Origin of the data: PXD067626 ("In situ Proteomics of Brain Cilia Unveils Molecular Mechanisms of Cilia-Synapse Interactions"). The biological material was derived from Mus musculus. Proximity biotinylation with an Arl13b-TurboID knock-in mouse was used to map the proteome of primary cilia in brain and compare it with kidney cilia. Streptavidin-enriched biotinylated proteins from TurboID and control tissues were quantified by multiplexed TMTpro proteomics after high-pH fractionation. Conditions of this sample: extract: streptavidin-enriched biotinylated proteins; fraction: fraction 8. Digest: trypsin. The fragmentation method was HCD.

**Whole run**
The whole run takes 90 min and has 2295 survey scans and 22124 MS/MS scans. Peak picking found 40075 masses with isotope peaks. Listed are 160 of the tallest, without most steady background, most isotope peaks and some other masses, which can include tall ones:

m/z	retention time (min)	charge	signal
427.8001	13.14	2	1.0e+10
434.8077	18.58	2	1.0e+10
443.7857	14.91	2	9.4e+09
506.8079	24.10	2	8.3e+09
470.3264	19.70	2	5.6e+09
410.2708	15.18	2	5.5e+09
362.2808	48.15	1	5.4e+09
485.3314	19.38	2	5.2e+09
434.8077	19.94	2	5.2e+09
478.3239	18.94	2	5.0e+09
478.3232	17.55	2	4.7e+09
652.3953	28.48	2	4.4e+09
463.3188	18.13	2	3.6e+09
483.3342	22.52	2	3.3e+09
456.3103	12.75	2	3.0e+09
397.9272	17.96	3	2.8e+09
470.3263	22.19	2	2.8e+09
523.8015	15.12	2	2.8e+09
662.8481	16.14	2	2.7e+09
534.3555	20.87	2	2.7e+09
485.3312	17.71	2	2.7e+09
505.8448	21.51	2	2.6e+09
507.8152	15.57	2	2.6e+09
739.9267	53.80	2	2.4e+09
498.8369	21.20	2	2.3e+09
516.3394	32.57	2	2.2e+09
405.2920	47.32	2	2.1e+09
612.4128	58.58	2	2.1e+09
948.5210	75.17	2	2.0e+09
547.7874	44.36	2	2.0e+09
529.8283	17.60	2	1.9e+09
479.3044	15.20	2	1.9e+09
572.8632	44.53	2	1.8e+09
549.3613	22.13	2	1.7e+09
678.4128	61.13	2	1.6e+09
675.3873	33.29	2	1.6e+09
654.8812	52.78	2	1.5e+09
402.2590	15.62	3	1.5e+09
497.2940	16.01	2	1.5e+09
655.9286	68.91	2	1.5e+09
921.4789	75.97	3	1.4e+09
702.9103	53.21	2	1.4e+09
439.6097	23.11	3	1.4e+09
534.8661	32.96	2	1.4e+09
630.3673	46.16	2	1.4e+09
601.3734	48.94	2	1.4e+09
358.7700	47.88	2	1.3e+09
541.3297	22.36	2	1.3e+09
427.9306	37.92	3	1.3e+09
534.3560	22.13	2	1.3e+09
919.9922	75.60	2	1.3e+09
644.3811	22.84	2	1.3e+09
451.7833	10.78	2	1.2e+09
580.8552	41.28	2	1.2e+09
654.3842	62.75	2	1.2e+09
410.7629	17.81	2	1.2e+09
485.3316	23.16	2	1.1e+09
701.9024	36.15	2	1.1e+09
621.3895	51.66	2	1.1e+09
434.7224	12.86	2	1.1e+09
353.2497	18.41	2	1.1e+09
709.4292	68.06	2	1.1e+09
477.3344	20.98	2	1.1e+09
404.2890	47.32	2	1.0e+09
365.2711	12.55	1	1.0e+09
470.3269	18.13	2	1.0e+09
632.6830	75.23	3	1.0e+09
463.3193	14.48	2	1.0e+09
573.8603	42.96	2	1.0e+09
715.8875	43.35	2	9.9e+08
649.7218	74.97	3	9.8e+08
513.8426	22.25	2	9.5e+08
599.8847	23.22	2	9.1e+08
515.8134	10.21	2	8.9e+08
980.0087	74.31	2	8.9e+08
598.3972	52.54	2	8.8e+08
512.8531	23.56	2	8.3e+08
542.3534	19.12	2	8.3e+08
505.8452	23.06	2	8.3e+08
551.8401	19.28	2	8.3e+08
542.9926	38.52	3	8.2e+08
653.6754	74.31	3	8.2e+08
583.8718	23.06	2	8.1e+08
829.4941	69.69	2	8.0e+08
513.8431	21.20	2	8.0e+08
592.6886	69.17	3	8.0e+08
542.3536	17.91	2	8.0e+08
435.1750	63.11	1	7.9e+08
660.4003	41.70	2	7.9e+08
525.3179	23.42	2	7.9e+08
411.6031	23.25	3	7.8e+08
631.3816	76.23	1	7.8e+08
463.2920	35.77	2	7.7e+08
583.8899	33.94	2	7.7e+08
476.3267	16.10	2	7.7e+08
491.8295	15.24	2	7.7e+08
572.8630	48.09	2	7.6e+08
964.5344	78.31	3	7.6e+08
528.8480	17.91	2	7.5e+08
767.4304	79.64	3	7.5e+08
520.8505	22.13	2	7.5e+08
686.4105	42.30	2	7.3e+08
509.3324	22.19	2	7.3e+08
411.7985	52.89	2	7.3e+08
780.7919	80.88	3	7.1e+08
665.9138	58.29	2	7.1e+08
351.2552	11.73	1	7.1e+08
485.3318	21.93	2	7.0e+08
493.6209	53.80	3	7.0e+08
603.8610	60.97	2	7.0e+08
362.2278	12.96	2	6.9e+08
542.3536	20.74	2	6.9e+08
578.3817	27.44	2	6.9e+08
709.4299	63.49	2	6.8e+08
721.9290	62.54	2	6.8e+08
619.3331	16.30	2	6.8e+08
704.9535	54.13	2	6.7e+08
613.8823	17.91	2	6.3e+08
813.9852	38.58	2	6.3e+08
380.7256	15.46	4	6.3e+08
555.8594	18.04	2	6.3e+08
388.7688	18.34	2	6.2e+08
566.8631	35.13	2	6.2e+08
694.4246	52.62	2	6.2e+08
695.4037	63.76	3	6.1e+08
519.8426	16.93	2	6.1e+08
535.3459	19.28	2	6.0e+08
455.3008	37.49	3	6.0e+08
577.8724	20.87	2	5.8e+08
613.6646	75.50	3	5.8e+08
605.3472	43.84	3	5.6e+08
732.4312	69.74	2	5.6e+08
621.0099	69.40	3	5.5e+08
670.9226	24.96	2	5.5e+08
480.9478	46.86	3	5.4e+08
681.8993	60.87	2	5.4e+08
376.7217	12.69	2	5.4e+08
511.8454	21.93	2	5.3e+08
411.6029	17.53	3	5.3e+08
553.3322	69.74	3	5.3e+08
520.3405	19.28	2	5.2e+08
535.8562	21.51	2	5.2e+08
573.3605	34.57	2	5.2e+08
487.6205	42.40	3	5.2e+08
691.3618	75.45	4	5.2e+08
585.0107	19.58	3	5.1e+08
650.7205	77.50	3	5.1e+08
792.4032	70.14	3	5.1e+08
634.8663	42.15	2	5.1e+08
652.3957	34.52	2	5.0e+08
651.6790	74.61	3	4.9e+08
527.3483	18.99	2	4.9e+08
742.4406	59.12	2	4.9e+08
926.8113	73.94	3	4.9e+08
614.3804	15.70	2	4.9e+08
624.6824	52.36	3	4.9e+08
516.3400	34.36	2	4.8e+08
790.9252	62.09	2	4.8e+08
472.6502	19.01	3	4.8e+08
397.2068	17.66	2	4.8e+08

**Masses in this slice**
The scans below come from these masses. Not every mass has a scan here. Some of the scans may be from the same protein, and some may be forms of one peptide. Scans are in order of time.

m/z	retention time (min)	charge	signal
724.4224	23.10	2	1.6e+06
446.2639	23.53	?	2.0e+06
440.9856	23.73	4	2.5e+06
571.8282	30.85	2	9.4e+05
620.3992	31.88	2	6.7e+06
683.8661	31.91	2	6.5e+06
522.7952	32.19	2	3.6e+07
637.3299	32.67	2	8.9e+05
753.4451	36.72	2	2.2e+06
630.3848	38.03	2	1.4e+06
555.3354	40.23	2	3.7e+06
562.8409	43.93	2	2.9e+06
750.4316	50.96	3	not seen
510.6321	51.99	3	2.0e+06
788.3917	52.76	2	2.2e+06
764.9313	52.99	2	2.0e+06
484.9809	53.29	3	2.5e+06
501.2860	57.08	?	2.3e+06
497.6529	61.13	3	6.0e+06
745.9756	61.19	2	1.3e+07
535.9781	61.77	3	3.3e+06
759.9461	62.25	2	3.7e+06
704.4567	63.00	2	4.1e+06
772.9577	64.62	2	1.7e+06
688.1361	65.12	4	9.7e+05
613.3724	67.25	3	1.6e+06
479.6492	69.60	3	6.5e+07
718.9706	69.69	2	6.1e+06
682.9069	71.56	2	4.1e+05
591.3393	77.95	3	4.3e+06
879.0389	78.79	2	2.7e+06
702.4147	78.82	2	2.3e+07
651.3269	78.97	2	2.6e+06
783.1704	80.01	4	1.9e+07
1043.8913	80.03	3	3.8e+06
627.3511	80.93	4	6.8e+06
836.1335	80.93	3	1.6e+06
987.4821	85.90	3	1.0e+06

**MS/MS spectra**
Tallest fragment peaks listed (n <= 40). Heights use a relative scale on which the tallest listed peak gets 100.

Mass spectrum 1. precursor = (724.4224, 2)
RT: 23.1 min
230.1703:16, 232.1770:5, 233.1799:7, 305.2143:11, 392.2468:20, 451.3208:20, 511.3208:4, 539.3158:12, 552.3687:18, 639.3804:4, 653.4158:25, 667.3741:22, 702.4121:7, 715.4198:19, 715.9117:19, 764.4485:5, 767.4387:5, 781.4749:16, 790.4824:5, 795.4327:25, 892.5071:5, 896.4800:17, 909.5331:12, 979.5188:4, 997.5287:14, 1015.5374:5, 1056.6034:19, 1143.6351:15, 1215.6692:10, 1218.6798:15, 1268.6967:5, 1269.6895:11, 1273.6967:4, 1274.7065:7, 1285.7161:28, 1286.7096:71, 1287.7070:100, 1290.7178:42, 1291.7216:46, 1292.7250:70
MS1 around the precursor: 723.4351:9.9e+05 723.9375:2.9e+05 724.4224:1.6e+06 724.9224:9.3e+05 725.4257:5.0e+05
Sequence: [TMTpro]-SFQQTTK[TMTpro] 99%
Source protein: Ras-related protein Rab-6A (Rab6a, P35279)
Fragment annotation: 305.21 (tag ion), 392.25 (b1), 451.32 (y1), 511.32 (a2), 539.32 (b2), 552.37 (y2), 639.38 (a3), 653.42 (y3), 667.37 (b3), 715.42 (precursor-18^2+), 715.91 (precursor-17^2+), 764.45 (y4-17), 767.44 (a4), 781.47 (y4), 795.43 (b4), 892.51 (y5-17), 896.48 (b5), 909.53 (y5), 979.52 (b6-18), 997.53 (b6), 1056.60 (y6)

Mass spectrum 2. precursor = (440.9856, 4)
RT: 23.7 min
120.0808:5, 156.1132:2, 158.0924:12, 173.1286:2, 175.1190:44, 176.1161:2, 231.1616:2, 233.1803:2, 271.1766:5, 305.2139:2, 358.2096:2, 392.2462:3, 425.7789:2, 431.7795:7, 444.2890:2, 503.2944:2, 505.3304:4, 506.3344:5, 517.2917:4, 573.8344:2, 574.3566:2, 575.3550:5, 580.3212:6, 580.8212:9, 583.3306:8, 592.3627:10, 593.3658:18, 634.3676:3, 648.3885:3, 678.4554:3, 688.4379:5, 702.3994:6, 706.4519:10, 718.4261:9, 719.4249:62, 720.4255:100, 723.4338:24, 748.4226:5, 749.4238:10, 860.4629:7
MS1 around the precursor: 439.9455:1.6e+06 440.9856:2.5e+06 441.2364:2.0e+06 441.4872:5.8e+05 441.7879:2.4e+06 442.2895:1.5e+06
Sequence: not identified

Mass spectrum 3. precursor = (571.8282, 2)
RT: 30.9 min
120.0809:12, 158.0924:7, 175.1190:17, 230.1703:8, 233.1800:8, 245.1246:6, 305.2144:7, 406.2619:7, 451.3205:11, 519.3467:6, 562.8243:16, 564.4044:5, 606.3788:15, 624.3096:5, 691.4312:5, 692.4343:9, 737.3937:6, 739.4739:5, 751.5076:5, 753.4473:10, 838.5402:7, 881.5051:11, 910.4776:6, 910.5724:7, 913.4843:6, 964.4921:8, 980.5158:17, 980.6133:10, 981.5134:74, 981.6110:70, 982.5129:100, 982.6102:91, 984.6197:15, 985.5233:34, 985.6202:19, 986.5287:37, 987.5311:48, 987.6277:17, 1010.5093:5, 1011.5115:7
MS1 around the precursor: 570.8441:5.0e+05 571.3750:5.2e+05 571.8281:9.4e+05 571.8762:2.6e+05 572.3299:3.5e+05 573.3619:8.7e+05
Sequence: [TMTpro]-TISFQSR 99%
Source protein: Acyl-coenzyme A thioesterase 9, mitochondrial (Acot9, Q9R0X4) (or a close relative)
Fragment annotation: 120.08 (Imm-F), 158.09 (y1-17), 175.12 (y1), 245.12 (y2-17), 305.21 (tag ion), 406.26 (b1), 519.35 (b2), 562.82 (precursor-18^2+), 606.38 (b3), 624.31 (y5), 737.39 (y6), 753.45 (b4), 881.51 (b5)

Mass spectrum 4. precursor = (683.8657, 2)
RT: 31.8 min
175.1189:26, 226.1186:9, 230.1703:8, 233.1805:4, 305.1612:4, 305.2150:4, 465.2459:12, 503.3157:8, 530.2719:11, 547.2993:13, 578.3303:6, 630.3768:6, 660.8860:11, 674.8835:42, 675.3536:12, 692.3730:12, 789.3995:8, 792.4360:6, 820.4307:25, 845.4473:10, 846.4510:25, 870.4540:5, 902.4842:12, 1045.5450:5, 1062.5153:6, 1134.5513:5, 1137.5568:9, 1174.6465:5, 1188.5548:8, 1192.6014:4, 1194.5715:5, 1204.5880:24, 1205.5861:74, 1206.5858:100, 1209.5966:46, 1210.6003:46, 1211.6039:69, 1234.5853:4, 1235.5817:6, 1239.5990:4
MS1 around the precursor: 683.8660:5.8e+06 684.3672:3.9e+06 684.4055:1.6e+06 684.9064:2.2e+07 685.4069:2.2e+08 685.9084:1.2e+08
Sequence: [TMTpro]-C[Carbamidomethyl]INQPQFR 99%
Source protein: Elongation factor 1-gamma (Eef1g, Q9D8N0)
Fragment annotation: 175.12 (y1), 305.16 (y2-17), 305.22 (tag ion), 465.25 (b1), 530.27 (y4-17), 547.30 (y4), 578.33 (b2), 675.35 (y5), 692.37 (b3), 789.40 (y6), 792.44 (a4), 820.43 (b4), 902.48 (y7), 1045.55 (b6), 1192.60 (b7)

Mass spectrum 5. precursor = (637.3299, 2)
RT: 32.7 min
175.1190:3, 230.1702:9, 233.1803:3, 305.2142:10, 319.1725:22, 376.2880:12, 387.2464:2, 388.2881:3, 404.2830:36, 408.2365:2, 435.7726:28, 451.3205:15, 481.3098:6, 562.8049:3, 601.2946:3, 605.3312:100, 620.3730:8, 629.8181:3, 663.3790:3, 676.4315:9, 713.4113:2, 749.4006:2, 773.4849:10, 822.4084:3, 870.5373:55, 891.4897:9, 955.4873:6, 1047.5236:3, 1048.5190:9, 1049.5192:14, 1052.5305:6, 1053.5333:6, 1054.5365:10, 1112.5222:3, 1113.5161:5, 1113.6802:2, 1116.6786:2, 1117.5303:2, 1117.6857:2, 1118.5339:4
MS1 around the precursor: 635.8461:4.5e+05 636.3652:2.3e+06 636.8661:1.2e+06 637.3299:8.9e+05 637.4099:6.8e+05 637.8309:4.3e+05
Sequence: [TMTpro]-M[Oxidation]FQIDSGR 90%
Source protein: Plasma membrane calcium-transporting ATPase 2 (Atp2b2, Q9R0K7)
Fragment annotation: 175.12 (y1), 305.21 (tag ion), 319.17 (y3), 605.33 (precursor-64^2+), 663.38 (b3-64), 822.41 (y7), 891.49 (b5-64), 955.49 (b5)

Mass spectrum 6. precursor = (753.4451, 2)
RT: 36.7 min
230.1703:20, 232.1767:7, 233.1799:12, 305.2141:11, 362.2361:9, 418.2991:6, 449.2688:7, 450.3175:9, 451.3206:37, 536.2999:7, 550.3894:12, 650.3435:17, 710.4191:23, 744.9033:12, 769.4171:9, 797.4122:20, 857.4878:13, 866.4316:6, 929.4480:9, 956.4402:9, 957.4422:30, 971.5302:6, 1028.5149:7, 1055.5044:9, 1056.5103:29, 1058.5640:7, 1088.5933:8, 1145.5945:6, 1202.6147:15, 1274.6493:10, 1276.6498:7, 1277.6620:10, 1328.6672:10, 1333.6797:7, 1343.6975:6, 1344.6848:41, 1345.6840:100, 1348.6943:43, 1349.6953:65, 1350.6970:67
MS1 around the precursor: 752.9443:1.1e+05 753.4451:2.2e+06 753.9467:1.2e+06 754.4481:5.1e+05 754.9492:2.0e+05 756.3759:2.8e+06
Sequence: not identified

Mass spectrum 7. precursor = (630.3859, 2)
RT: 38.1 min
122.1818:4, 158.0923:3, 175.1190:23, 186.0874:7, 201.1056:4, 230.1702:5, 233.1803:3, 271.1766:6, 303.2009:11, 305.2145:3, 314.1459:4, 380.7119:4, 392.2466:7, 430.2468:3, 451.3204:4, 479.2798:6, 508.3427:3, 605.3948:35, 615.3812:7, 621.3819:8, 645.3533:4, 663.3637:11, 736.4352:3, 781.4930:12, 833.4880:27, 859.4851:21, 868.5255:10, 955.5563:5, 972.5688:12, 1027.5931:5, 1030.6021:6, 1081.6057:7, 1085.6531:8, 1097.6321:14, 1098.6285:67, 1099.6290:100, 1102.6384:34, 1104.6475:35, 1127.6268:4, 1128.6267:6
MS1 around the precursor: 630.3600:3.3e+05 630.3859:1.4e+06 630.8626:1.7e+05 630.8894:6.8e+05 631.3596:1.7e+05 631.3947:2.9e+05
Sequence: [TMTpro]-SSPSPVILR 99%
Source protein: Regulator of G-protein signaling 9 (Rgs9, O54828)
Fragment annotation: 158.09 (y1-17), 175.12 (y1), 271.18 (y2-17), 305.21 (tag ion), 392.25 (b1), 479.28 (b2), 621.38 (precursor-18^2+), 645.35 (b4-18), 663.36 (b4), 781.49 (y7), 859.49 (b6), 868.53 (y8), 972.57 (b7), 1085.65 (b8)

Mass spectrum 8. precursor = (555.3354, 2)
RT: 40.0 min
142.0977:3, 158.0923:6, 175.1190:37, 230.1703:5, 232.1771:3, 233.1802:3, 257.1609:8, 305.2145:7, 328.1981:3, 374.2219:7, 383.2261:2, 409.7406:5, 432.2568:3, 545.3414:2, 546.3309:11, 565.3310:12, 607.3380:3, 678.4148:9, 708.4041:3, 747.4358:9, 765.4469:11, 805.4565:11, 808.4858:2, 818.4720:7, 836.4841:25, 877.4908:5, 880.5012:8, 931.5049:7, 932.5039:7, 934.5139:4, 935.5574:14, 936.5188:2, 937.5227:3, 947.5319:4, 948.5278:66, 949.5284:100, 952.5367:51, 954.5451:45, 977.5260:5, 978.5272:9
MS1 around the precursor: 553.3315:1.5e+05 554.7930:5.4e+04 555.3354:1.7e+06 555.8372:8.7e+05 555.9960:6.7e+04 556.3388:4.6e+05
Sequence: [TMTpro]-PYLSAVR 99%
Source protein: Actin-related protein 2/3 complex subunit 4 (Arpc4, P59999)
Fragment annotation: 158.09 (y1-17), 175.12 (y1), 257.16 (y2-17), 305.21 (tag ion), 328.20 (y3-17), 432.26 (y4), 545.34 (y5), 546.33 (precursor-18^2+), 565.33 (b2), 678.41 (b3), 708.40 (y6), 747.44 (b4-18), 765.45 (b4), 808.49 (a5), 818.47 (b5-18), 836.48 (b5), 935.56 (b6)

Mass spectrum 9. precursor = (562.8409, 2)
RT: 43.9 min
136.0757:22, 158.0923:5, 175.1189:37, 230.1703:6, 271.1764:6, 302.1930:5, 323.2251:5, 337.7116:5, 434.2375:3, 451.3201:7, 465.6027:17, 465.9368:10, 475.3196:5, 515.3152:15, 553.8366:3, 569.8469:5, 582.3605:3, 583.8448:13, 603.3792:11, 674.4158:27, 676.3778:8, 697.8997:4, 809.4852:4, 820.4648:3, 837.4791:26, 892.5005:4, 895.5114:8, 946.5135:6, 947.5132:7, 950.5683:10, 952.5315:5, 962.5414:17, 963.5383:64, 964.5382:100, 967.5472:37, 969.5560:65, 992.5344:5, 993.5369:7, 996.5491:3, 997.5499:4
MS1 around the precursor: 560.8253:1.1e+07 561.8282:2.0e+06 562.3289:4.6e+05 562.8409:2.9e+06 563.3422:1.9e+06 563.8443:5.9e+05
Sequence: [TMTpro]-GLQAYIR 98%
Source protein: Aromatic-L-amino-acid decarboxylase (Ddc, O88533)
Fragment annotation: 136.08 (Imm-Y), 158.09 (y1-17), 175.12 (y1), 271.18 (y2-17), 434.24 (y3-17), 475.32 (b2), 553.84 (precursor-18^2+), 603.38 (b3), 674.42 (b4), 809.49 (a5), 837.48 (b5), 950.57 (b6)

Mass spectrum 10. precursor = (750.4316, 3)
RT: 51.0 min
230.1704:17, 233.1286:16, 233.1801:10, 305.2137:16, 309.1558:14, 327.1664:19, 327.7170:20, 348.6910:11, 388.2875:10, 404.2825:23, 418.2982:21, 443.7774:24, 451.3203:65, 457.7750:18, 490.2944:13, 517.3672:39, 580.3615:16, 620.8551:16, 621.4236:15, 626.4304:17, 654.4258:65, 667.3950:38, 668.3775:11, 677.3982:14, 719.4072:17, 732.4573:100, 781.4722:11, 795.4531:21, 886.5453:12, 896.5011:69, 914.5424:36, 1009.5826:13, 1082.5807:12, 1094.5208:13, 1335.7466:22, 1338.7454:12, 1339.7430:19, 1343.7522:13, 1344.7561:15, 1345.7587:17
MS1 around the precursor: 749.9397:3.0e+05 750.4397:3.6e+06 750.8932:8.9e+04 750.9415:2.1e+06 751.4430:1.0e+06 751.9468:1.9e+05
Sequence: [TMTpro]-VLHPYPTQITQSEK[TMTpro] 99%
Source protein: Dolichyl-diphosphooligosaccharide--protein glycosyltransferase subunit 1 (Rpn1, Q91YQ5)
Fragment annotation: 305.21 (tag ion), 309.16 (internal-PTQ-18), 327.17 (internal-PTQ), 327.72 (b3^2+), 404.28 (b1), 451.32 (y1), 457.78 (b5^2+), 517.37 (b2), 580.36 (y2), 620.86 (b8^2+), 626.43 (a3), 654.43 (b3), 667.40 (y3), 668.38 (y9^2+), 677.40 (b9^2+), 719.41 (b10-17^2+), 795.45 (y4), 886.55 (a5), 896.50 (y5), 914.54 (b5), 1009.58 (y6), 1335.75 (y9)

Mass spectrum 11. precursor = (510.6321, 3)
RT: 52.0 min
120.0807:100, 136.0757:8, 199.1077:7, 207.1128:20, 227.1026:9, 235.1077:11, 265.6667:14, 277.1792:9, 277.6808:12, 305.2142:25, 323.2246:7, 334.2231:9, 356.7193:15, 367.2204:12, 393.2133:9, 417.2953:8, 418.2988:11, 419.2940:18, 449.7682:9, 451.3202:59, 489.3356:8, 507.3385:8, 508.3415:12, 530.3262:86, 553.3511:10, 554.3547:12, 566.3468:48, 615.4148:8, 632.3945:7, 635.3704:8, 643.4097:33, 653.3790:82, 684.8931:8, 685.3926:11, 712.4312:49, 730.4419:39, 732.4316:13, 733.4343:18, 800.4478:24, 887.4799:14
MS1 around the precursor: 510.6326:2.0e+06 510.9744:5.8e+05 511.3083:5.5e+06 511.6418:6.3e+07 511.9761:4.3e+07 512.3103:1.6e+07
Sequence: [TMTpro]-PQLSFSDK[TMTpro] 99%
Source protein: Protein kinase C delta type (Prkcd, P28867)
Fragment annotation: 120.08 (Imm-F), 207.11 (internal-SF-28), 235.11 (internal-SF), 305.21 (tag ion), 451.32 (y1), 530.33 (b2), 566.35 (y2), 615.41 (a3), 635.37 (y3-18), 643.41 (b3), 653.38 (y3), 712.43 (b4-18), 730.44 (b4), 800.45 (y4), 887.48 (y5)

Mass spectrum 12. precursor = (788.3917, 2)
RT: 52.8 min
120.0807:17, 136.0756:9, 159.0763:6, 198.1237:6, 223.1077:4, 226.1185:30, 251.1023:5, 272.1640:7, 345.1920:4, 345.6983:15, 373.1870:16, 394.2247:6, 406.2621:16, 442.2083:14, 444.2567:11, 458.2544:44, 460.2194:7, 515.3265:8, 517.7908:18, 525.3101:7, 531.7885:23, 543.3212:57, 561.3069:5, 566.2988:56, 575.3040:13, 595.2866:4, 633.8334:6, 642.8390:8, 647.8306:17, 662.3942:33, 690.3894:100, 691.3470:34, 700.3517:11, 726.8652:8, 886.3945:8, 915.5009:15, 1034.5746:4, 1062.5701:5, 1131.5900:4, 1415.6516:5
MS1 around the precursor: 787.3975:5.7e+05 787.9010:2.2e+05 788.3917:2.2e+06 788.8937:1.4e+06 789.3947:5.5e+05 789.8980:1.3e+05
Sequence: [TMTpro]-THFPQFSYSAS 99%
Source protein: RAC-beta serine/threonine-protein kinase (Akt2, Q60823)
Fragment annotation: 120.08 (Imm-F), 136.08 (Imm-Y), 159.08 (y2-18), 198.12 (internal-PQ-28), 223.11 (internal-SY-28), 226.12 (internal-PQ), 251.10 (internal-SY), 373.19 (internal-FPQ), 406.26 (b1), 458.25 (b5^2+), 460.22 (internal-PQFS), 515.33 (a2), 525.31 (b2-18), 531.79 (b6^2+), 543.32 (b2), 566.30 (b7-18^2+), 575.30 (b7^2+), 647.83 (b8-18^2+), 662.39 (a3), 690.39 (b3), 691.35 (b9-18^2+), 700.35 (b9^2+), 726.87 (b10-18^2+), 886.39 (y8), 915.50 (b5), 1034.57 (a6), 1062.57 (b6), 1131.59 (b7-18)

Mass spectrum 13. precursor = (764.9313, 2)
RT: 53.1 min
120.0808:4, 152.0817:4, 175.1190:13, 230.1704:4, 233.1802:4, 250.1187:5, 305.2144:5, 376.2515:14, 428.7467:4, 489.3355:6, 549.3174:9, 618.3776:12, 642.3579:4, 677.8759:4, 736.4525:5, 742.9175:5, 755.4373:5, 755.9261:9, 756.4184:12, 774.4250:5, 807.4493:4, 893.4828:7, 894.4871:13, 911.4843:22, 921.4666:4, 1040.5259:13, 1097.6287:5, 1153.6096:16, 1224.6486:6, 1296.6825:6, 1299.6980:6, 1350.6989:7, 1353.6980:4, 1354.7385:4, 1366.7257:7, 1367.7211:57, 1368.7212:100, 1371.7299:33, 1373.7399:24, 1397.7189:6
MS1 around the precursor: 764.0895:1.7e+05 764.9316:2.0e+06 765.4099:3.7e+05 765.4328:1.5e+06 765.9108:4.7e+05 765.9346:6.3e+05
Sequence: [TMTpro]-AIEHTLQWAR 99%
Source protein: Ubiquitin-like modifier-activating enzyme 1 (Uba1, Q02053) (or a close relative)
Fragment annotation: 175.12 (y1), 305.21 (tag ion), 376.25 (b1), 428.75 (b5^2+), 489.34 (b2), 549.32 (b7^2+), 618.38 (b3), 642.36 (b8^2+), 677.88 (b9^2+), 755.44 (b4), 755.93 (precursor-18^2+), 756.42 (precursor-17^2+), 774.43 (y6), 911.48 (y7), 1040.53 (y8), 1097.63 (b7), 1153.61 (y9), 1354.74 (b9)

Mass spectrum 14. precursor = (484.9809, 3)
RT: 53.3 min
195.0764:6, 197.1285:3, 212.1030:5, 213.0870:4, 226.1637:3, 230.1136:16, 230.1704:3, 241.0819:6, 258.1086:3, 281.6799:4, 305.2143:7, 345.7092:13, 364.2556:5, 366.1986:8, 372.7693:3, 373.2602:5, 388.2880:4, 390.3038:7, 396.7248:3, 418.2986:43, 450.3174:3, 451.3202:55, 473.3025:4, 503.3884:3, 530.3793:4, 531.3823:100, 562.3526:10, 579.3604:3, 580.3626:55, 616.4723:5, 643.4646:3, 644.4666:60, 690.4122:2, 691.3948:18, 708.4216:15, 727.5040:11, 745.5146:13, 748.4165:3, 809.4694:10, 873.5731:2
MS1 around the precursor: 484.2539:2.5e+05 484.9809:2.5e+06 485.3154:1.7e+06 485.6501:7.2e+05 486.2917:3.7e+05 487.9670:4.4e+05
Sequence: [TMTpro]-ILITQEK[TMTpro] 99%
Source protein: WD repeat-containing protein 11 (Wdr11, Q8K1X1)
Fragment annotation: 212.10 (internal-TQ-18), 226.16 (y1^2+), 230.11 (internal-TQ), 258.11 (internal-QE), 281.68 (y2-18^2+), 305.21 (tag ion), 345.71 (y3-18^2+), 390.30 (a1), 396.72 (y4-17^2+), 418.30 (b1), 451.32 (y1), 503.39 (a2), 531.38 (b2), 562.35 (y2-18), 580.36 (y2), 616.47 (a3), 644.47 (b3), 690.41 (y3-18), 691.39 (y3-17), 708.42 (y3), 727.50 (b4-18), 745.51 (b4), 809.47 (y4), 873.57 (b5)

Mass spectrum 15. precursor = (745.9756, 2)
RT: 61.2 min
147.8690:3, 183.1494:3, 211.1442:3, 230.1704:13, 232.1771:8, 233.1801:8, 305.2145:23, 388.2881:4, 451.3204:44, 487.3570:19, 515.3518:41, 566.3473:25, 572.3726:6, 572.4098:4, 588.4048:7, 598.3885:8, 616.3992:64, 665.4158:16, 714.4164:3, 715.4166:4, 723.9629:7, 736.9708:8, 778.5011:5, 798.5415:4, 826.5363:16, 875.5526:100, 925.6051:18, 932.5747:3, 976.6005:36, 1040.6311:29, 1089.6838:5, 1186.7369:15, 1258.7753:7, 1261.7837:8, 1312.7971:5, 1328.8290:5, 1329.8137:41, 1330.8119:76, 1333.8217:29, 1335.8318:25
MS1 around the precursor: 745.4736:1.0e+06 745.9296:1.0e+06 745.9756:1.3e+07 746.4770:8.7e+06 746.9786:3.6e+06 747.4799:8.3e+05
Sequence: [TMTpro]-PITPLVDK[TMTpro] 99%
Source protein: Damage-control phosphatase ARMT1 (Armt1, A6H630)
Fragment annotation: 183.15 (internal-PL-28), 211.14 (internal-PL), 305.21 (tag ion), 451.32 (y1), 487.36 (a2), 515.35 (b2), 566.35 (y2), 588.40 (a3), 598.39 (b3-18), 616.40 (b3), 665.42 (y3), 736.97 (precursor-18^2+), 778.50 (y4), 798.54 (a5), 826.54 (b5), 875.55 (y5), 925.61 (b6), 976.60 (y6), 1040.63 (b7), 1089.68 (y7)

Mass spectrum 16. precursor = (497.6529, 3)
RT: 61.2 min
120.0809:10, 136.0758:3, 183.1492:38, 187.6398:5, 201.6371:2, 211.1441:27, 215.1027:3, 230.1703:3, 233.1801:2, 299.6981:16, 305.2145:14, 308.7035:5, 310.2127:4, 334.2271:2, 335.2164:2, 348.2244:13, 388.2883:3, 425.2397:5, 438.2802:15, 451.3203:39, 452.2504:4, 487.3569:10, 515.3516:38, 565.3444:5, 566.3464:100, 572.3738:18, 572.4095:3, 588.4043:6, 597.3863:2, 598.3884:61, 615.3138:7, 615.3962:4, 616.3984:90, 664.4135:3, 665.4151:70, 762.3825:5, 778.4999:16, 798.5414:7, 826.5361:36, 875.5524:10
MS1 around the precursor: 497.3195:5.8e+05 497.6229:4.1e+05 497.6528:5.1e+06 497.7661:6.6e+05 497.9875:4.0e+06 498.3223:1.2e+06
The same neutral mass as scan 15, in a different charge state and at about the same time. The peaks in common include scan 15's b2, b3, b5, y1, y2, y3, y4 and y5.
Sequence: [TMTpro]-PITPLVDK[TMTpro] 99%
Source protein: Damage-control phosphatase ARMT1 (Armt1, A6H630)
Fragment annotation: 183.15 (internal-PL-28), 211.14 (internal-PL), 215.10 (internal-VD), 305.21 (tag ion), 310.21 (internal-PLV), 425.24 (internal-PLVD), 438.28 (y5^2+), 451.32 (y1), 487.36 (a2), 515.35 (b2), 566.35 (y2), 588.40 (a3), 598.39 (b3-18), 616.40 (b3), 665.42 (y3), 778.50 (y4), 798.54 (a5), 826.54 (b5), 875.55 (y5)

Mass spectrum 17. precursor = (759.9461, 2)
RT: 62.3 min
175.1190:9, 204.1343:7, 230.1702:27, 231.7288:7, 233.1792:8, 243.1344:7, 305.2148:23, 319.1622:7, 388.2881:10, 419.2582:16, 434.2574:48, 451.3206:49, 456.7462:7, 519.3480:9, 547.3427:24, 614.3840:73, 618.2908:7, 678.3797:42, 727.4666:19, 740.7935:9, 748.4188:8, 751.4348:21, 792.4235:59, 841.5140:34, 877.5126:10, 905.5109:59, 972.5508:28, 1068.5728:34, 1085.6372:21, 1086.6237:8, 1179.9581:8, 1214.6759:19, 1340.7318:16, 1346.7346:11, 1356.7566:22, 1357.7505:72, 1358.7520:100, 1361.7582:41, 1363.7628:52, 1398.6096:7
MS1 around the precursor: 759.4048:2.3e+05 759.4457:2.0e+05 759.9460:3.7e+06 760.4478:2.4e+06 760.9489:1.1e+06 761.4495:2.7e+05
Sequence: [TMTpro]-ELMNIYK[TMTpro] 99%
Source protein: Phenylalanine--tRNA ligase beta subunit (Farsb, Q9WUA2)
Fragment annotation: 305.21 (tag ion), 434.26 (b1), 451.32 (y1), 519.35 (a2), 547.34 (b2), 614.38 (y2), 678.38 (b3), 727.47 (y3), 751.43 (precursor-17^2+), 792.42 (b4), 841.51 (y4), 877.51 (a5), 905.51 (b5), 972.55 (y5), 1068.57 (b6), 1085.64 (y6)

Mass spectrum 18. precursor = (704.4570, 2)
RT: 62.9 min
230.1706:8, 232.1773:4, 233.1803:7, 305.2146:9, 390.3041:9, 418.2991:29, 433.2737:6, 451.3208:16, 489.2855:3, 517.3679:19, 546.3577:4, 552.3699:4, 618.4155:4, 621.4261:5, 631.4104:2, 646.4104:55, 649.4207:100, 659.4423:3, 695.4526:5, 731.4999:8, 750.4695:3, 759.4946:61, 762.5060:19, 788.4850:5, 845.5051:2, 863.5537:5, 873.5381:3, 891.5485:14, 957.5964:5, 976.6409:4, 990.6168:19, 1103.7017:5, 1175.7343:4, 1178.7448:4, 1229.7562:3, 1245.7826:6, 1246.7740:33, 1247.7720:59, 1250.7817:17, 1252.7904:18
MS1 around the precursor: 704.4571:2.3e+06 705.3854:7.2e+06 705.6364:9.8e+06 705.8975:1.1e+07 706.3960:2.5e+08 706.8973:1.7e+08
Sequence: [TMTpro]-LVEIPTK[TMTpro] 99%
Source protein: Regulator of G-protein signaling 9 (Rgs9, O54828)
Fragment annotation: 305.21 (tag ion), 390.30 (a1), 418.30 (b1), 451.32 (y1), 517.37 (b2), 552.37 (y2), 618.42 (a3), 631.41 (y3-18), 646.41 (b3), 649.42 (y3), 695.45 (precursor-18^2+), 731.50 (a4), 759.49 (b4), 762.51 (y4), 873.54 (y5-18), 891.55 (y5), 957.60 (b6), 990.62 (y6)

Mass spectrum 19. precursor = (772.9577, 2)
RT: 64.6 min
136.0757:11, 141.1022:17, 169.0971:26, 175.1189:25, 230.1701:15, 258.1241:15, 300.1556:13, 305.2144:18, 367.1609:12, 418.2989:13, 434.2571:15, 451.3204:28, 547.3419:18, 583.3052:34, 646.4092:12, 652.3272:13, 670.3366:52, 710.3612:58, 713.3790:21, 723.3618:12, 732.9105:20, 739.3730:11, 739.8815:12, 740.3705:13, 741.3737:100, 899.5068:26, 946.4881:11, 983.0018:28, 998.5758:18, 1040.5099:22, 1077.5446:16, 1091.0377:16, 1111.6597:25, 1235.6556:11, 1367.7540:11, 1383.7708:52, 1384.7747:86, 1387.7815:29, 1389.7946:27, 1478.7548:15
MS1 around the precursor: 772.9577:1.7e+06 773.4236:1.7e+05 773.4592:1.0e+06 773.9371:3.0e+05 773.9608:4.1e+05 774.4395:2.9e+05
Sequence: [TMTpro]-ELVGLAQAVNAR 75%; else another sequence or form 25%
Source protein: Ubiquitin-like modifier-activating enzyme 1 (Uba1, Q02053), if the peptide is right
Fragment annotation: 175.12 (y1), 305.21 (tag ion), 434.26 (b1), 547.34 (b2), 646.41 (b3), 899.51 (y9), 998.58 (y10), 1111.66 (y11)

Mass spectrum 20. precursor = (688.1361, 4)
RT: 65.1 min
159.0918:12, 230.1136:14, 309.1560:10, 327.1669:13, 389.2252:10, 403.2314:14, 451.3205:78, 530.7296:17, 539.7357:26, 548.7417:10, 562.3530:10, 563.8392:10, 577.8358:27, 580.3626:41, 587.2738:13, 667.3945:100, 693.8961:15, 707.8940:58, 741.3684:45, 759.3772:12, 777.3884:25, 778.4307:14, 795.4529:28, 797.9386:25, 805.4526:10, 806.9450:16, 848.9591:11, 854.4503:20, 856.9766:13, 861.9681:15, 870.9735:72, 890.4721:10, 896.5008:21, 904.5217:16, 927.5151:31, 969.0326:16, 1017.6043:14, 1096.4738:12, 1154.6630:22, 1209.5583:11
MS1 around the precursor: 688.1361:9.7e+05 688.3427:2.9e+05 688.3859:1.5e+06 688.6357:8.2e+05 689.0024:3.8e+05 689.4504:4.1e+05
Against scan 10, this peptide measures about 500.24 Da heavier. Shared peaks include scan 10's y1, y2, y3, y4 and y5. Shifted by that mass, divided by the ion's charge: that scan's b1 to 904.52 (b5 here), b2 to 1017.60 (b6 here), b3 to 1154.66 (b7 here), b3^2+ to 577.84 (b7^2+ here), b5^2+ to 707.89 (b9^2+ here).
Sequence: [TMTpro]-VYTHVLHPYPTQITQSEK[TMTpro] 99%
Source protein: Dolichyl-diphosphooligosaccharide--protein glycosyltransferase subunit 1 (Rpn1, Q91YQ5)
Fragment annotation: 230.11 (internal-TQ), 309.16 (internal-PTQ-18), 327.17 (internal-PTQ), 389.23 (y4-18^2+), 403.23 (b4^2+), 451.32 (y1), 562.35 (y2-18), 577.84 (b7^2+), 580.36 (y2), 667.39 (y3), 707.89 (b9^2+), 778.43 (y4-17), 795.45 (y4), 797.94 (b11-18^2+), 805.45 (b4), 806.95 (b11^2+), 861.97 (b12-18^2+), 870.97 (b12^2+), 896.50 (y5), 904.52 (b5), 927.52 (b13^2+), 969.03 (b14-18^2+), 1017.60 (b6), 1154.66 (b7)

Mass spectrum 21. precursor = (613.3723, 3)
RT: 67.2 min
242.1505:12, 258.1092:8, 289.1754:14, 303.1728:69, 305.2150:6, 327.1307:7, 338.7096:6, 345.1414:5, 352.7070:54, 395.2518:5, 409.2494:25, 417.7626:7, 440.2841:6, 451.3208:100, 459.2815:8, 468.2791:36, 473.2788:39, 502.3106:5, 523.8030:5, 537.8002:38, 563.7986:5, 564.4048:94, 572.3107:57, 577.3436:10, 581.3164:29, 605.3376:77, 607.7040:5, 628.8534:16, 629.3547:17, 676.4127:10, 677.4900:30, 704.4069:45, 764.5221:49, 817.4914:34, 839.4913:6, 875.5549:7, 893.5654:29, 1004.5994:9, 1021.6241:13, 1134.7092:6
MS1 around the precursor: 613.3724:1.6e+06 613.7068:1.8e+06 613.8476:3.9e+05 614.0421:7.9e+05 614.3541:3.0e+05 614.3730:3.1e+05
Sequence: [TMTpro]-YHVLQESLIK[TMTpro] 99%
Source protein: Myotubularin-related protein 9 (Mtmr9, Q9Z2D0)
Fragment annotation: 242.15 (internal-LQ), 258.11 (internal-QE), 303.17 (b2^2+), 305.22 (tag ion), 327.13 (internal-QES-18), 345.14 (internal-QES), 352.71 (b3^2+), 409.25 (b4^2+), 440.28 (a1), 451.32 (y1), 468.28 (b1), 473.28 (b5^2+), 502.31 (y6-18^2+), 537.80 (b6^2+), 564.40 (y2), 572.31 (b7-18^2+), 577.34 (a2), 581.32 (b7^2+), 605.34 (b2), 607.70 (precursor-17^3+), 628.85 (b8-18^2+), 629.35 (b8-18^2+ isotope), 676.41 (a3), 677.49 (y3), 704.41 (b3), 764.52 (y4), 817.49 (b4), 875.55 (y5-18), 893.57 (y5), 1004.60 (y6-17), 1021.62 (y6), 1134.71 (y7)

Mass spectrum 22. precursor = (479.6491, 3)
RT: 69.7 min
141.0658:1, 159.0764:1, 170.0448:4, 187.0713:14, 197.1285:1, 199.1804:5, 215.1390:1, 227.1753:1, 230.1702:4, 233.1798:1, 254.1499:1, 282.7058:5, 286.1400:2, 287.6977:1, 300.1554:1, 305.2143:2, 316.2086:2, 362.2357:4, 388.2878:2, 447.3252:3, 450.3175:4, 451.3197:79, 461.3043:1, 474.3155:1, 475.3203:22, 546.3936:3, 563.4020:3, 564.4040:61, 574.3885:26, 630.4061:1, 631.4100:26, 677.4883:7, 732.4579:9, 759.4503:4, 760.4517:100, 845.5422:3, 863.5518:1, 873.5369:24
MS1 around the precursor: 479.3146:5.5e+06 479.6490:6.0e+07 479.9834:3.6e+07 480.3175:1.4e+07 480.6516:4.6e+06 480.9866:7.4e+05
Sequence: [TMTpro]-GLVGEIIK[TMTpro] 99%
Source protein: Nucleoside diphosphate kinase A (Nme1, P15532) (or a close relative)
Fragment annotation: 159.08 (internal-GE-28), 187.07 (internal-GE), 199.18 (internal-II-28), 227.18 (internal-II), 282.71 (y2^2+), 286.14 (internal-VGE), 300.16 (internal-GEI), 305.21 (tag ion), 362.24 (b1), 447.33 (a2), 451.32 (y1), 475.32 (b2), 546.39 (a3), 564.40 (y2), 574.39 (b3), 631.41 (b4), 677.49 (y3), 732.46 (a5), 760.45 (b5), 845.54 (y5-18), 863.55 (y5), 873.54 (b6)

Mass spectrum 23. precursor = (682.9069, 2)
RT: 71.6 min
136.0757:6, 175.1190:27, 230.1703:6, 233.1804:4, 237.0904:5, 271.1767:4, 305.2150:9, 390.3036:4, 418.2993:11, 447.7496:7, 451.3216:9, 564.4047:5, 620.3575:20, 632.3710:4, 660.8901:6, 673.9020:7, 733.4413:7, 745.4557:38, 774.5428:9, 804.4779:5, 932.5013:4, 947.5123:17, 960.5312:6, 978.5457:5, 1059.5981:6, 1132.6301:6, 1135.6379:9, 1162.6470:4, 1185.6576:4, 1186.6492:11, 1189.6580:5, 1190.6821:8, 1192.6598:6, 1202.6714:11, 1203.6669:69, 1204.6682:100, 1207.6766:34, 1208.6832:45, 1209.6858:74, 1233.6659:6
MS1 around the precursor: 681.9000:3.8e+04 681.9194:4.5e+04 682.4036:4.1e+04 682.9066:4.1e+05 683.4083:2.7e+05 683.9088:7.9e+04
Sequence: [TMTpro]-ISDLASSVLR 99%
Source protein: Aromatic-L-amino-acid decarboxylase (Ddc, O88533)
Fragment annotation: 175.12 (y1), 271.18 (y2-17), 305.22 (tag ion), 390.30 (a1), 418.30 (b1), 620.36 (b3), 632.37 (y6), 673.90 (precursor-18^2+), 733.44 (b4), 745.46 (y7), 804.48 (b5), 947.51 (y9), 960.53 (b7-18), 978.55 (b7), 1059.60 (b8-18)

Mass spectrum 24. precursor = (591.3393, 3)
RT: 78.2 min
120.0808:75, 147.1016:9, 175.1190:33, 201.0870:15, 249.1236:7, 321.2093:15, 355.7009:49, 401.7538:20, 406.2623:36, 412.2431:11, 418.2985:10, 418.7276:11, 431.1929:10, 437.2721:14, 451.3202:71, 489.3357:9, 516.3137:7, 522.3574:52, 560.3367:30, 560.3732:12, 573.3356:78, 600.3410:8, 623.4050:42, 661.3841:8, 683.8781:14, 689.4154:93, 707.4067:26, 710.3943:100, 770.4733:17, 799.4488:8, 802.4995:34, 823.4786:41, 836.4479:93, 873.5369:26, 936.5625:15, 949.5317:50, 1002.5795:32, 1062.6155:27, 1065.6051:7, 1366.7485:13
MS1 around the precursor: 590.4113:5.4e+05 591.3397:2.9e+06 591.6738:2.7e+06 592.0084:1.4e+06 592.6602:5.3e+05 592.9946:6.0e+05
Sequence: [TMTpro]-TPGFEIIHGLLDR 99%
Source protein: Phenylalanine--tRNA ligase beta subunit (Farsb, Q9WUA2)
Fragment annotation: 120.08 (Imm-F), 175.12 (y1), 355.70 (y6^2+), 406.26 (b1), 412.24 (y7^2+), 431.19 (internal-PGFE), 516.31 (y4), 560.34 (b3), 573.34 (y5), 600.34 (b8^2+), 683.88 (y12^2+), 707.41 (b4), 710.39 (y6), 799.45 (b12^2+), 823.48 (y7), 836.45 (b5), 936.56 (y8), 949.53 (b6), 1062.62 (b7), 1065.61 (y9), 1366.75 (y12)

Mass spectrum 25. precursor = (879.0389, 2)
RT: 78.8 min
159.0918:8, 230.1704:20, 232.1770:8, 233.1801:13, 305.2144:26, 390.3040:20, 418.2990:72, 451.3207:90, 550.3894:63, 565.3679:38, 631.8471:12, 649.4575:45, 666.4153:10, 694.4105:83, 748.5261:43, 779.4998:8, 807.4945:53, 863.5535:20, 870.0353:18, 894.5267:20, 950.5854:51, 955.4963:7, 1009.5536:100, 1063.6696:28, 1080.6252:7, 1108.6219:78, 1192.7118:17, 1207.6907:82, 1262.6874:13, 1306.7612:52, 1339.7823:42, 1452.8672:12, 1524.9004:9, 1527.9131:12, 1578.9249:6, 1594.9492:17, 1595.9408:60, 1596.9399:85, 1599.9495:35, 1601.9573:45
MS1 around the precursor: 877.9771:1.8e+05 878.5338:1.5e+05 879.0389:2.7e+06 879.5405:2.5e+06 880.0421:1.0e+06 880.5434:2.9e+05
Sequence: [TMTpro]-LFEISDVVVK[TMTpro] 99%
Source protein: Phenylalanine--tRNA ligase beta subunit (Farsb, Q9WUA2)
Fragment annotation: 305.21 (tag ion), 390.30 (a1), 418.30 (b1), 451.32 (y1), 550.39 (y2), 565.37 (b2), 649.46 (y3), 666.42 (a3), 694.41 (b3), 748.53 (y4), 779.50 (a4), 807.49 (b4), 863.55 (y5), 870.04 (precursor-18^2+), 894.53 (b5), 950.59 (y6), 1009.55 (b6), 1063.67 (y7), 1080.63 (a7), 1108.62 (b7), 1192.71 (y8), 1207.69 (b8), 1306.76 (b9), 1339.78 (y9)

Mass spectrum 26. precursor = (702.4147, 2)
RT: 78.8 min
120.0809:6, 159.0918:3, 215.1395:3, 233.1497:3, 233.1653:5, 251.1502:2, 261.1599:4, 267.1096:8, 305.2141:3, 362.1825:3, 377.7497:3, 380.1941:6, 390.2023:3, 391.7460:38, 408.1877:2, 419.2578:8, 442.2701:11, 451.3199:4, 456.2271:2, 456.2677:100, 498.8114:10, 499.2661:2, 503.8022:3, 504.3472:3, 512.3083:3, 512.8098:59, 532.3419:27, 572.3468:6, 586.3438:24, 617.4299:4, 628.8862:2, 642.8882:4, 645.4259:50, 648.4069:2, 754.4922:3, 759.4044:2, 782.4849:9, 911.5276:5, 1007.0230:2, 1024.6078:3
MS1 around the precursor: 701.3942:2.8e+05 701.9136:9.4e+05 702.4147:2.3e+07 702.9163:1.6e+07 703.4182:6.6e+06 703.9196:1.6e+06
Sequence: [TMTpro]-NIIHELFLT 99%
Source protein: Acyl-coenzyme A thioesterase 9, mitochondrial (Acot9, Q9R0X4)
Fragment annotation: 120.08 (Imm-F), 215.14 (y2-18), 233.15 (y2), 233.17 (internal-LF-28), 251.15 (internal-IH), 261.16 (internal-LF), 267.11 (internal-HE), 305.21 (tag ion), 362.18 (internal-IHE-18), 380.19 (internal-IHE), 390.20 (internal-ELF), 391.75 (b4^2+), 419.26 (b1), 456.27 (b5^2+), 503.80 (b6-18^2+), 504.35 (a2), 512.81 (b6^2+), 532.34 (b2), 586.34 (b7^2+), 617.43 (a3), 642.89 (b8^2+), 645.43 (b3), 754.49 (a4), 759.40 (y6), 782.48 (b4), 911.53 (b5), 1024.61 (b6)

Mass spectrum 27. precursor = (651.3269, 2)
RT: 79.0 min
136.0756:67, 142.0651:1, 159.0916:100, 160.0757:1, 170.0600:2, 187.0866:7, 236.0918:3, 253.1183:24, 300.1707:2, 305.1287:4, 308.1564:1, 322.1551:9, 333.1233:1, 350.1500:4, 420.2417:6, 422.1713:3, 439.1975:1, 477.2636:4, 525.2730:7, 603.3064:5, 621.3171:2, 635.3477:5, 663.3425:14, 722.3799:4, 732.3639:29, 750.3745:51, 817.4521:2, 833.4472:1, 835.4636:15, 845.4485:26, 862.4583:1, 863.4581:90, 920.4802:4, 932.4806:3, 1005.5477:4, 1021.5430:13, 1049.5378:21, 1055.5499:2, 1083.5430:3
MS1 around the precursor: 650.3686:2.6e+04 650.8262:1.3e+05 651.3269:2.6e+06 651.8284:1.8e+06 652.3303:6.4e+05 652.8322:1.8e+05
Sequence: [TMTpro]-DGWSLWYA 99%
Source protein: Elongation factor 1-gamma (Eef1g, Q9D8N0)
Fragment annotation: 136.08 (Imm-Y), 159.09 (Imm-W), 253.12 (y2), 300.17 (internal-LW), 322.16 (internal-WY-28), 350.15 (internal-WY), 420.24 (b1), 439.20 (y3), 477.26 (b2), 635.35 (a3), 663.34 (b3), 722.38 (a4), 732.36 (b4-18), 750.37 (b4), 835.46 (a5), 845.45 (b5-18), 863.46 (b5), 1021.54 (a6), 1049.54 (b6)

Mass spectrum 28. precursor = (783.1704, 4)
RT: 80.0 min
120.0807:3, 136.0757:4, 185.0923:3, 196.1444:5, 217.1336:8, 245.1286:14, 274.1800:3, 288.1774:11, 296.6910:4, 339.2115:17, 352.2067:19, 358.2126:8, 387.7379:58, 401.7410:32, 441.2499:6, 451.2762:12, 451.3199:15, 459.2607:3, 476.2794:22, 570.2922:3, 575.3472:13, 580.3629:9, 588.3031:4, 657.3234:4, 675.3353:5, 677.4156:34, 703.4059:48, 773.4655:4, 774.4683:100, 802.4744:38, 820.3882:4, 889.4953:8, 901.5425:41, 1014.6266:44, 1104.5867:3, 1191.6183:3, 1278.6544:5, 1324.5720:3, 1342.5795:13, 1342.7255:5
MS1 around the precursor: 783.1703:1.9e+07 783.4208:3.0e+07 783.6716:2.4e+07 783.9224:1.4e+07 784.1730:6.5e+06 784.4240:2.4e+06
Sequence: [TMTpro]-GNVQVVIPFLTESYSSSQDPPEK[TMTpro] 99%
Source protein: Ubiquitin-like modifier-activating enzyme 1 (Uba1, Q02053)
Fragment annotation: 120.08 (Imm-F), 136.08 (Imm-Y), 217.13 (internal-PF-28), 245.13 (internal-PF), 339.21 (y3^2+), 358.21 (internal-IPF), 387.74 (y4^2+), 451.32 (y1), 459.26 (internal-PFLT), 476.28 (b2), 575.35 (b3), 580.36 (y2), 588.30 (internal-PFLTE), 675.34 (internal-PFLTES), 677.42 (y3), 703.41 (b4), 774.47 (y4), 802.47 (b5), 820.39 (y12-18^2+), 889.50 (y5), 901.54 (b6), 1014.63 (b7), 1104.59 (y7), 1191.62 (y8), 1278.65 (y9)

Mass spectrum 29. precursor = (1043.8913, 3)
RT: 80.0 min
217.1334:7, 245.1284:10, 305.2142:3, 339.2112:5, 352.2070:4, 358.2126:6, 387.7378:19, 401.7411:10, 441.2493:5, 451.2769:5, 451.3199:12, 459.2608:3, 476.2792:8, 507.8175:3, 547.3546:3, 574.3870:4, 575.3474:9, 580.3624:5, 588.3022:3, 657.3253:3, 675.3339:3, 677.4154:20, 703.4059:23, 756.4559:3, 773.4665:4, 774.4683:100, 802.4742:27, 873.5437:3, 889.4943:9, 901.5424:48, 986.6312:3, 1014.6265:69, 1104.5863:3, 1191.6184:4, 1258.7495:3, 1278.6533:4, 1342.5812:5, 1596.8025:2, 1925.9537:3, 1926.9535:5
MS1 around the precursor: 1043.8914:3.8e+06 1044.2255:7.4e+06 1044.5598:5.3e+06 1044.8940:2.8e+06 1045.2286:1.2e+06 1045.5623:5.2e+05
Same neutral mass as scan 28, at another charge and at about the same time. Recurring here: scan 28's y3, y3^2+, y4, y4^2+, y5, y7, y8 and y9.
Sequence: [TMTpro]-GNVQVVIPFLTESYSSSQDPPEK[TMTpro] 99%
Source protein: Ubiquitin-like modifier-activating enzyme 1 (Uba1, Q02053)
Fragment annotation: 217.13 (internal-PF-28), 245.13 (internal-PF), 305.21 (tag ion), 339.21 (y3^2+), 358.21 (internal-IPF), 387.74 (y4^2+), 451.32 (y1), 459.26 (internal-PFLT), 476.28 (b2), 547.35 (a3), 575.35 (b3), 580.36 (y2), 588.30 (internal-PFLTE), 675.33 (internal-PFLTES), 677.42 (y3), 703.41 (b4), 756.46 (y4-18), 774.47 (y4), 802.47 (b5), 873.54 (a6), 889.49 (y5), 901.54 (b6), 986.63 (a7), 1014.63 (b7), 1104.59 (y7), 1191.62 (y8), 1258.75 (b9), 1278.65 (y9)

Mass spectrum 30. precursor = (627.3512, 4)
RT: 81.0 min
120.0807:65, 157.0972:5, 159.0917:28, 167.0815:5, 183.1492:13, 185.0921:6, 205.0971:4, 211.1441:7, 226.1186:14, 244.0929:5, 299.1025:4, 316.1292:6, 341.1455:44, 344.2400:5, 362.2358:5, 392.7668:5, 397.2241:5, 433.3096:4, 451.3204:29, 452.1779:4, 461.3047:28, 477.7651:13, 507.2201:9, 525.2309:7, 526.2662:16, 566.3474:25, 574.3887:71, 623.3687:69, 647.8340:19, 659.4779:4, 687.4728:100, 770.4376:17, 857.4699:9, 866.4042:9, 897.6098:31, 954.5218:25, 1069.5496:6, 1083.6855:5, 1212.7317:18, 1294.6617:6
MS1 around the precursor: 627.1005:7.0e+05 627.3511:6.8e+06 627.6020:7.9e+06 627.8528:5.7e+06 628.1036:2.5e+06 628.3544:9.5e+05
Sequence: [TMTpro]-GVILPIWEPQDPSFGDK[TMTpro] 99%
Source protein: Sodium/calcium exchanger 1 (Slc8a1, P70414)
Fragment annotation: 120.08 (Imm-F), 157.10 (internal-PS-28), 159.09 (Imm-W), 167.08 (internal-PS-18), 183.15 (internal-LP-28), 185.09 (internal-PS), 205.10 (internal-FG), 211.14 (internal-LP), 226.12 (internal-PQ), 244.09 (internal-QD), 316.13 (internal-WE), 341.15 (internal-PQD), 362.24 (b1), 397.22 (internal-PIW), 433.31 (a2), 451.32 (y1), 461.30 (b2), 477.77 (y6^2+), 525.23 (internal-PQDPS), 526.27 (internal-PIWE), 566.35 (y2), 574.39 (b3), 623.37 (y3), 647.83 (y9^2+), 659.48 (a4), 687.47 (b4), 770.44 (y4), 857.47 (y5), 897.61 (b6), 954.52 (y6), 1069.55 (y7), 1083.69 (b7), 1212.73 (b8), 1294.66 (y9)

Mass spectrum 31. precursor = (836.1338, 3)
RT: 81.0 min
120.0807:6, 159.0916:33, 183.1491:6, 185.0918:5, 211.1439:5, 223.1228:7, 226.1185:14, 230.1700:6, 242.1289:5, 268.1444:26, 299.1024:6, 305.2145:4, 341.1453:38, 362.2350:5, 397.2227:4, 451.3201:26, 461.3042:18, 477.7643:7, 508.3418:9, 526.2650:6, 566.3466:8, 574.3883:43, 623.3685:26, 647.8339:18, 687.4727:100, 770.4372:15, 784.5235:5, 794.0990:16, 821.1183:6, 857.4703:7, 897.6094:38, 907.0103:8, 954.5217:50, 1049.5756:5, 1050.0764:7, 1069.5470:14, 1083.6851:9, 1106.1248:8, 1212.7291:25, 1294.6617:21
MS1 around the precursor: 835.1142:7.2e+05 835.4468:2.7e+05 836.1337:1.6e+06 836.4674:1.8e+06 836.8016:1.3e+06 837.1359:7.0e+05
The same neutral mass as scan 30, at another charge and at about the same time. Shared peaks include scan 30's y3, y4, y5, y6, y6^2+, y7, y9 and y9^2+.
Sequence: [TMTpro]-GVILPIWEPQDPSFGDK[TMTpro] 99%
Source protein: Sodium/calcium exchanger 1 (Slc8a1, P70414)
Fragment annotation: 120.08 (Imm-F), 159.09 (Imm-W), 183.15 (internal-LP-28), 185.09 (internal-PS), 211.14 (internal-LP), 226.12 (internal-PQ), 305.21 (tag ion), 341.15 (internal-PQD), 362.24 (b1), 397.22 (internal-PIW), 451.32 (y1), 461.30 (b2), 477.76 (y6^2+), 526.27 (internal-PIWE), 566.35 (y2), 574.39 (b3), 623.37 (y3), 647.83 (y9^2+), 687.47 (b4), 770.44 (y4), 784.52 (b5), 857.47 (y5), 897.61 (b6), 954.52 (y6), 1069.55 (y7), 1083.69 (b7), 1212.73 (b8), 1294.66 (y9)

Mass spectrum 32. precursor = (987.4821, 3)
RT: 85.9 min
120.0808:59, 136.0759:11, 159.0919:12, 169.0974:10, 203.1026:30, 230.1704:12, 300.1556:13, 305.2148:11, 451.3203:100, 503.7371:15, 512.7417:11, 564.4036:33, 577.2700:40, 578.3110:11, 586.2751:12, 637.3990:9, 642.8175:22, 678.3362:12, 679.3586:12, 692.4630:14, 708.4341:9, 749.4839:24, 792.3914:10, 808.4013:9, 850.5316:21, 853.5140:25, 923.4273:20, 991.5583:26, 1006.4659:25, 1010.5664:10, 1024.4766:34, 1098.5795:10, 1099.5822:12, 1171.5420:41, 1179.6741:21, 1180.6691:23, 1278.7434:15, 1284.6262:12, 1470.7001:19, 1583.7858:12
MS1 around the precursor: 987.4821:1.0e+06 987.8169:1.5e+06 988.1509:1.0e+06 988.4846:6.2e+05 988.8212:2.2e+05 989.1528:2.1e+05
Sequence: no confident match

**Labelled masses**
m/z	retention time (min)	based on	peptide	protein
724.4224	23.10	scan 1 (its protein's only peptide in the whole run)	[TMTpro]-SFQQTTK[TMTpro]	Rab6a (rests on one peptide)
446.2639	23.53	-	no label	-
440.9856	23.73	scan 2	no label	-
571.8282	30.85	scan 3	[TMTpro]-TISFQSR	Acot9 (or a close relative)
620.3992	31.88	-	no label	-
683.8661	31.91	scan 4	[TMTpro]-C[Carbamidomethyl]INQPQFR	Eef1g
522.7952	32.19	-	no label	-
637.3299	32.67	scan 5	[TMTpro]-M[Oxidation]FQIDSGR	Atp2b2
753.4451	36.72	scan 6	no label	-
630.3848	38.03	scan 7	[TMTpro]-SSPSPVILR	Rgs9
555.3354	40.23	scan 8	[TMTpro]-PYLSAVR	Arpc4
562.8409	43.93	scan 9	[TMTpro]-GLQAYIR	Ddc
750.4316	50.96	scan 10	[TMTpro]-VLHPYPTQITQSEK[TMTpro]	Rpn1
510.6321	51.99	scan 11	[TMTpro]-PQLSFSDK[TMTpro]	Prkcd
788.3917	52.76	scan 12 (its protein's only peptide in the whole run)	[TMTpro]-THFPQFSYSAS	Akt2 (rests on one peptide)
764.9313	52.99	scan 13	[TMTpro]-AIEHTLQWAR	Uba1 (or a close relative)
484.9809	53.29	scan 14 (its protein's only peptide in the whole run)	[TMTpro]-ILITQEK[TMTpro]	Wdr11 (rests on one peptide)
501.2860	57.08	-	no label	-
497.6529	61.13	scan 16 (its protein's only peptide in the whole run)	[TMTpro]-PITPLVDK[TMTpro]	Armt1 (rests on one peptide)
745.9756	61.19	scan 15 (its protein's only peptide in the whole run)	[TMTpro]-PITPLVDK[TMTpro]	Armt1 (rests on one peptide)
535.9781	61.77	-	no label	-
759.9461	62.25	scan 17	[TMTpro]-ELMNIYK[TMTpro]	Farsb
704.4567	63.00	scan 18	[TMTpro]-LVEIPTK[TMTpro]	Rgs9
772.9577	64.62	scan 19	[TMTpro]-ELVGLAQAVNAR (uncertain)	Uba1, if the peptide is right
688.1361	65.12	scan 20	[TMTpro]-VYTHVLHPYPTQITQSEK[TMTpro]	Rpn1
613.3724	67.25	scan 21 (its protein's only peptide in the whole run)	[TMTpro]-YHVLQESLIK[TMTpro]	Mtmr9 (rests on one peptide)
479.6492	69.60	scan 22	[TMTpro]-GLVGEIIK[TMTpro]	Nme1 (or a close relative)
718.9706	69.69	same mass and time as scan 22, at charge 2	[TMTpro]-GLVGEIIK[TMTpro]	Nme1 (or a close relative)
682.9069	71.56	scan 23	[TMTpro]-ISDLASSVLR	Ddc
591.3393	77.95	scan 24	[TMTpro]-TPGFEIIHGLLDR	Farsb
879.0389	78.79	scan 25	[TMTpro]-LFEISDVVVK[TMTpro]	Farsb
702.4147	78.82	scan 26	[TMTpro]-NIIHELFLT	Acot9
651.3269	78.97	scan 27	[TMTpro]-DGWSLWYA	Eef1g
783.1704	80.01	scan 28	[TMTpro]-GNVQVVIPFLTESYSSSQDPPEK[TMTpro]	Uba1
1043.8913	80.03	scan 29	[TMTpro]-GNVQVVIPFLTESYSSSQDPPEK[TMTpro]	Uba1
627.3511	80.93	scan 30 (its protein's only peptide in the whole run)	[TMTpro]-GVILPIWEPQDPSFGDK[TMTpro]	Slc8a1 (rests on one peptide)
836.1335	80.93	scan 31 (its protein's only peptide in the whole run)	[TMTpro]-GVILPIWEPQDPSFGDK[TMTpro]	Slc8a1 (rests on one peptide)
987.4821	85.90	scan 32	no label	-

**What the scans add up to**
- Scans 3 and 26: 2 peptides of Acyl-coenzyme A thioesterase 9, mitochondrial (Acot9, Q9R0X4). These scans cover residues 259-267 and 273-279 of its 439 residues. 1 of the peptides could also come from a close relative.
- Scans 4 and 27: 2 peptides of Elongation factor 1-gamma (Eef1g, Q9D8N0). These scans cover residues 194-201 and 317-324 of its 437 residues.
- Scans 7 and 18: 2 peptides of Regulator of G-protein signaling 9 (Rgs9, O54828). These scans cover residues 284-290 and 439-447 of its 675 residues.
- Scans 9 and 23: 2 peptides of Aromatic-L-amino-acid decarboxylase (Ddc, O88533). These scans cover residues 373-379 and 467-476 of its 480 residues.
- Scans 10 and 20: 2 peptides of Dolichyl-diphosphooligosaccharide--protein glycosyltransferase subunit 1 (Rpn1, Q91YQ5). These scans cover residues 135-152 of its 608 residues.
- Scans 13, 28 and 29: 2 peptides of Ubiquitin-like modifier-activating enzyme 1 (Uba1, Q02053). These scans cover residues 605-627 and 640-649 of its 1058 residues. 1 of the peptides could also come from a close relative. Scan 19 may belong here too.
- Scans 17, 24 and 25: 3 peptides of Phenylalanine--tRNA ligase beta subunit (Farsb, Q9WUA2). These scans cover residues 196-202, 474-483 and 505-517 of its 589 residues.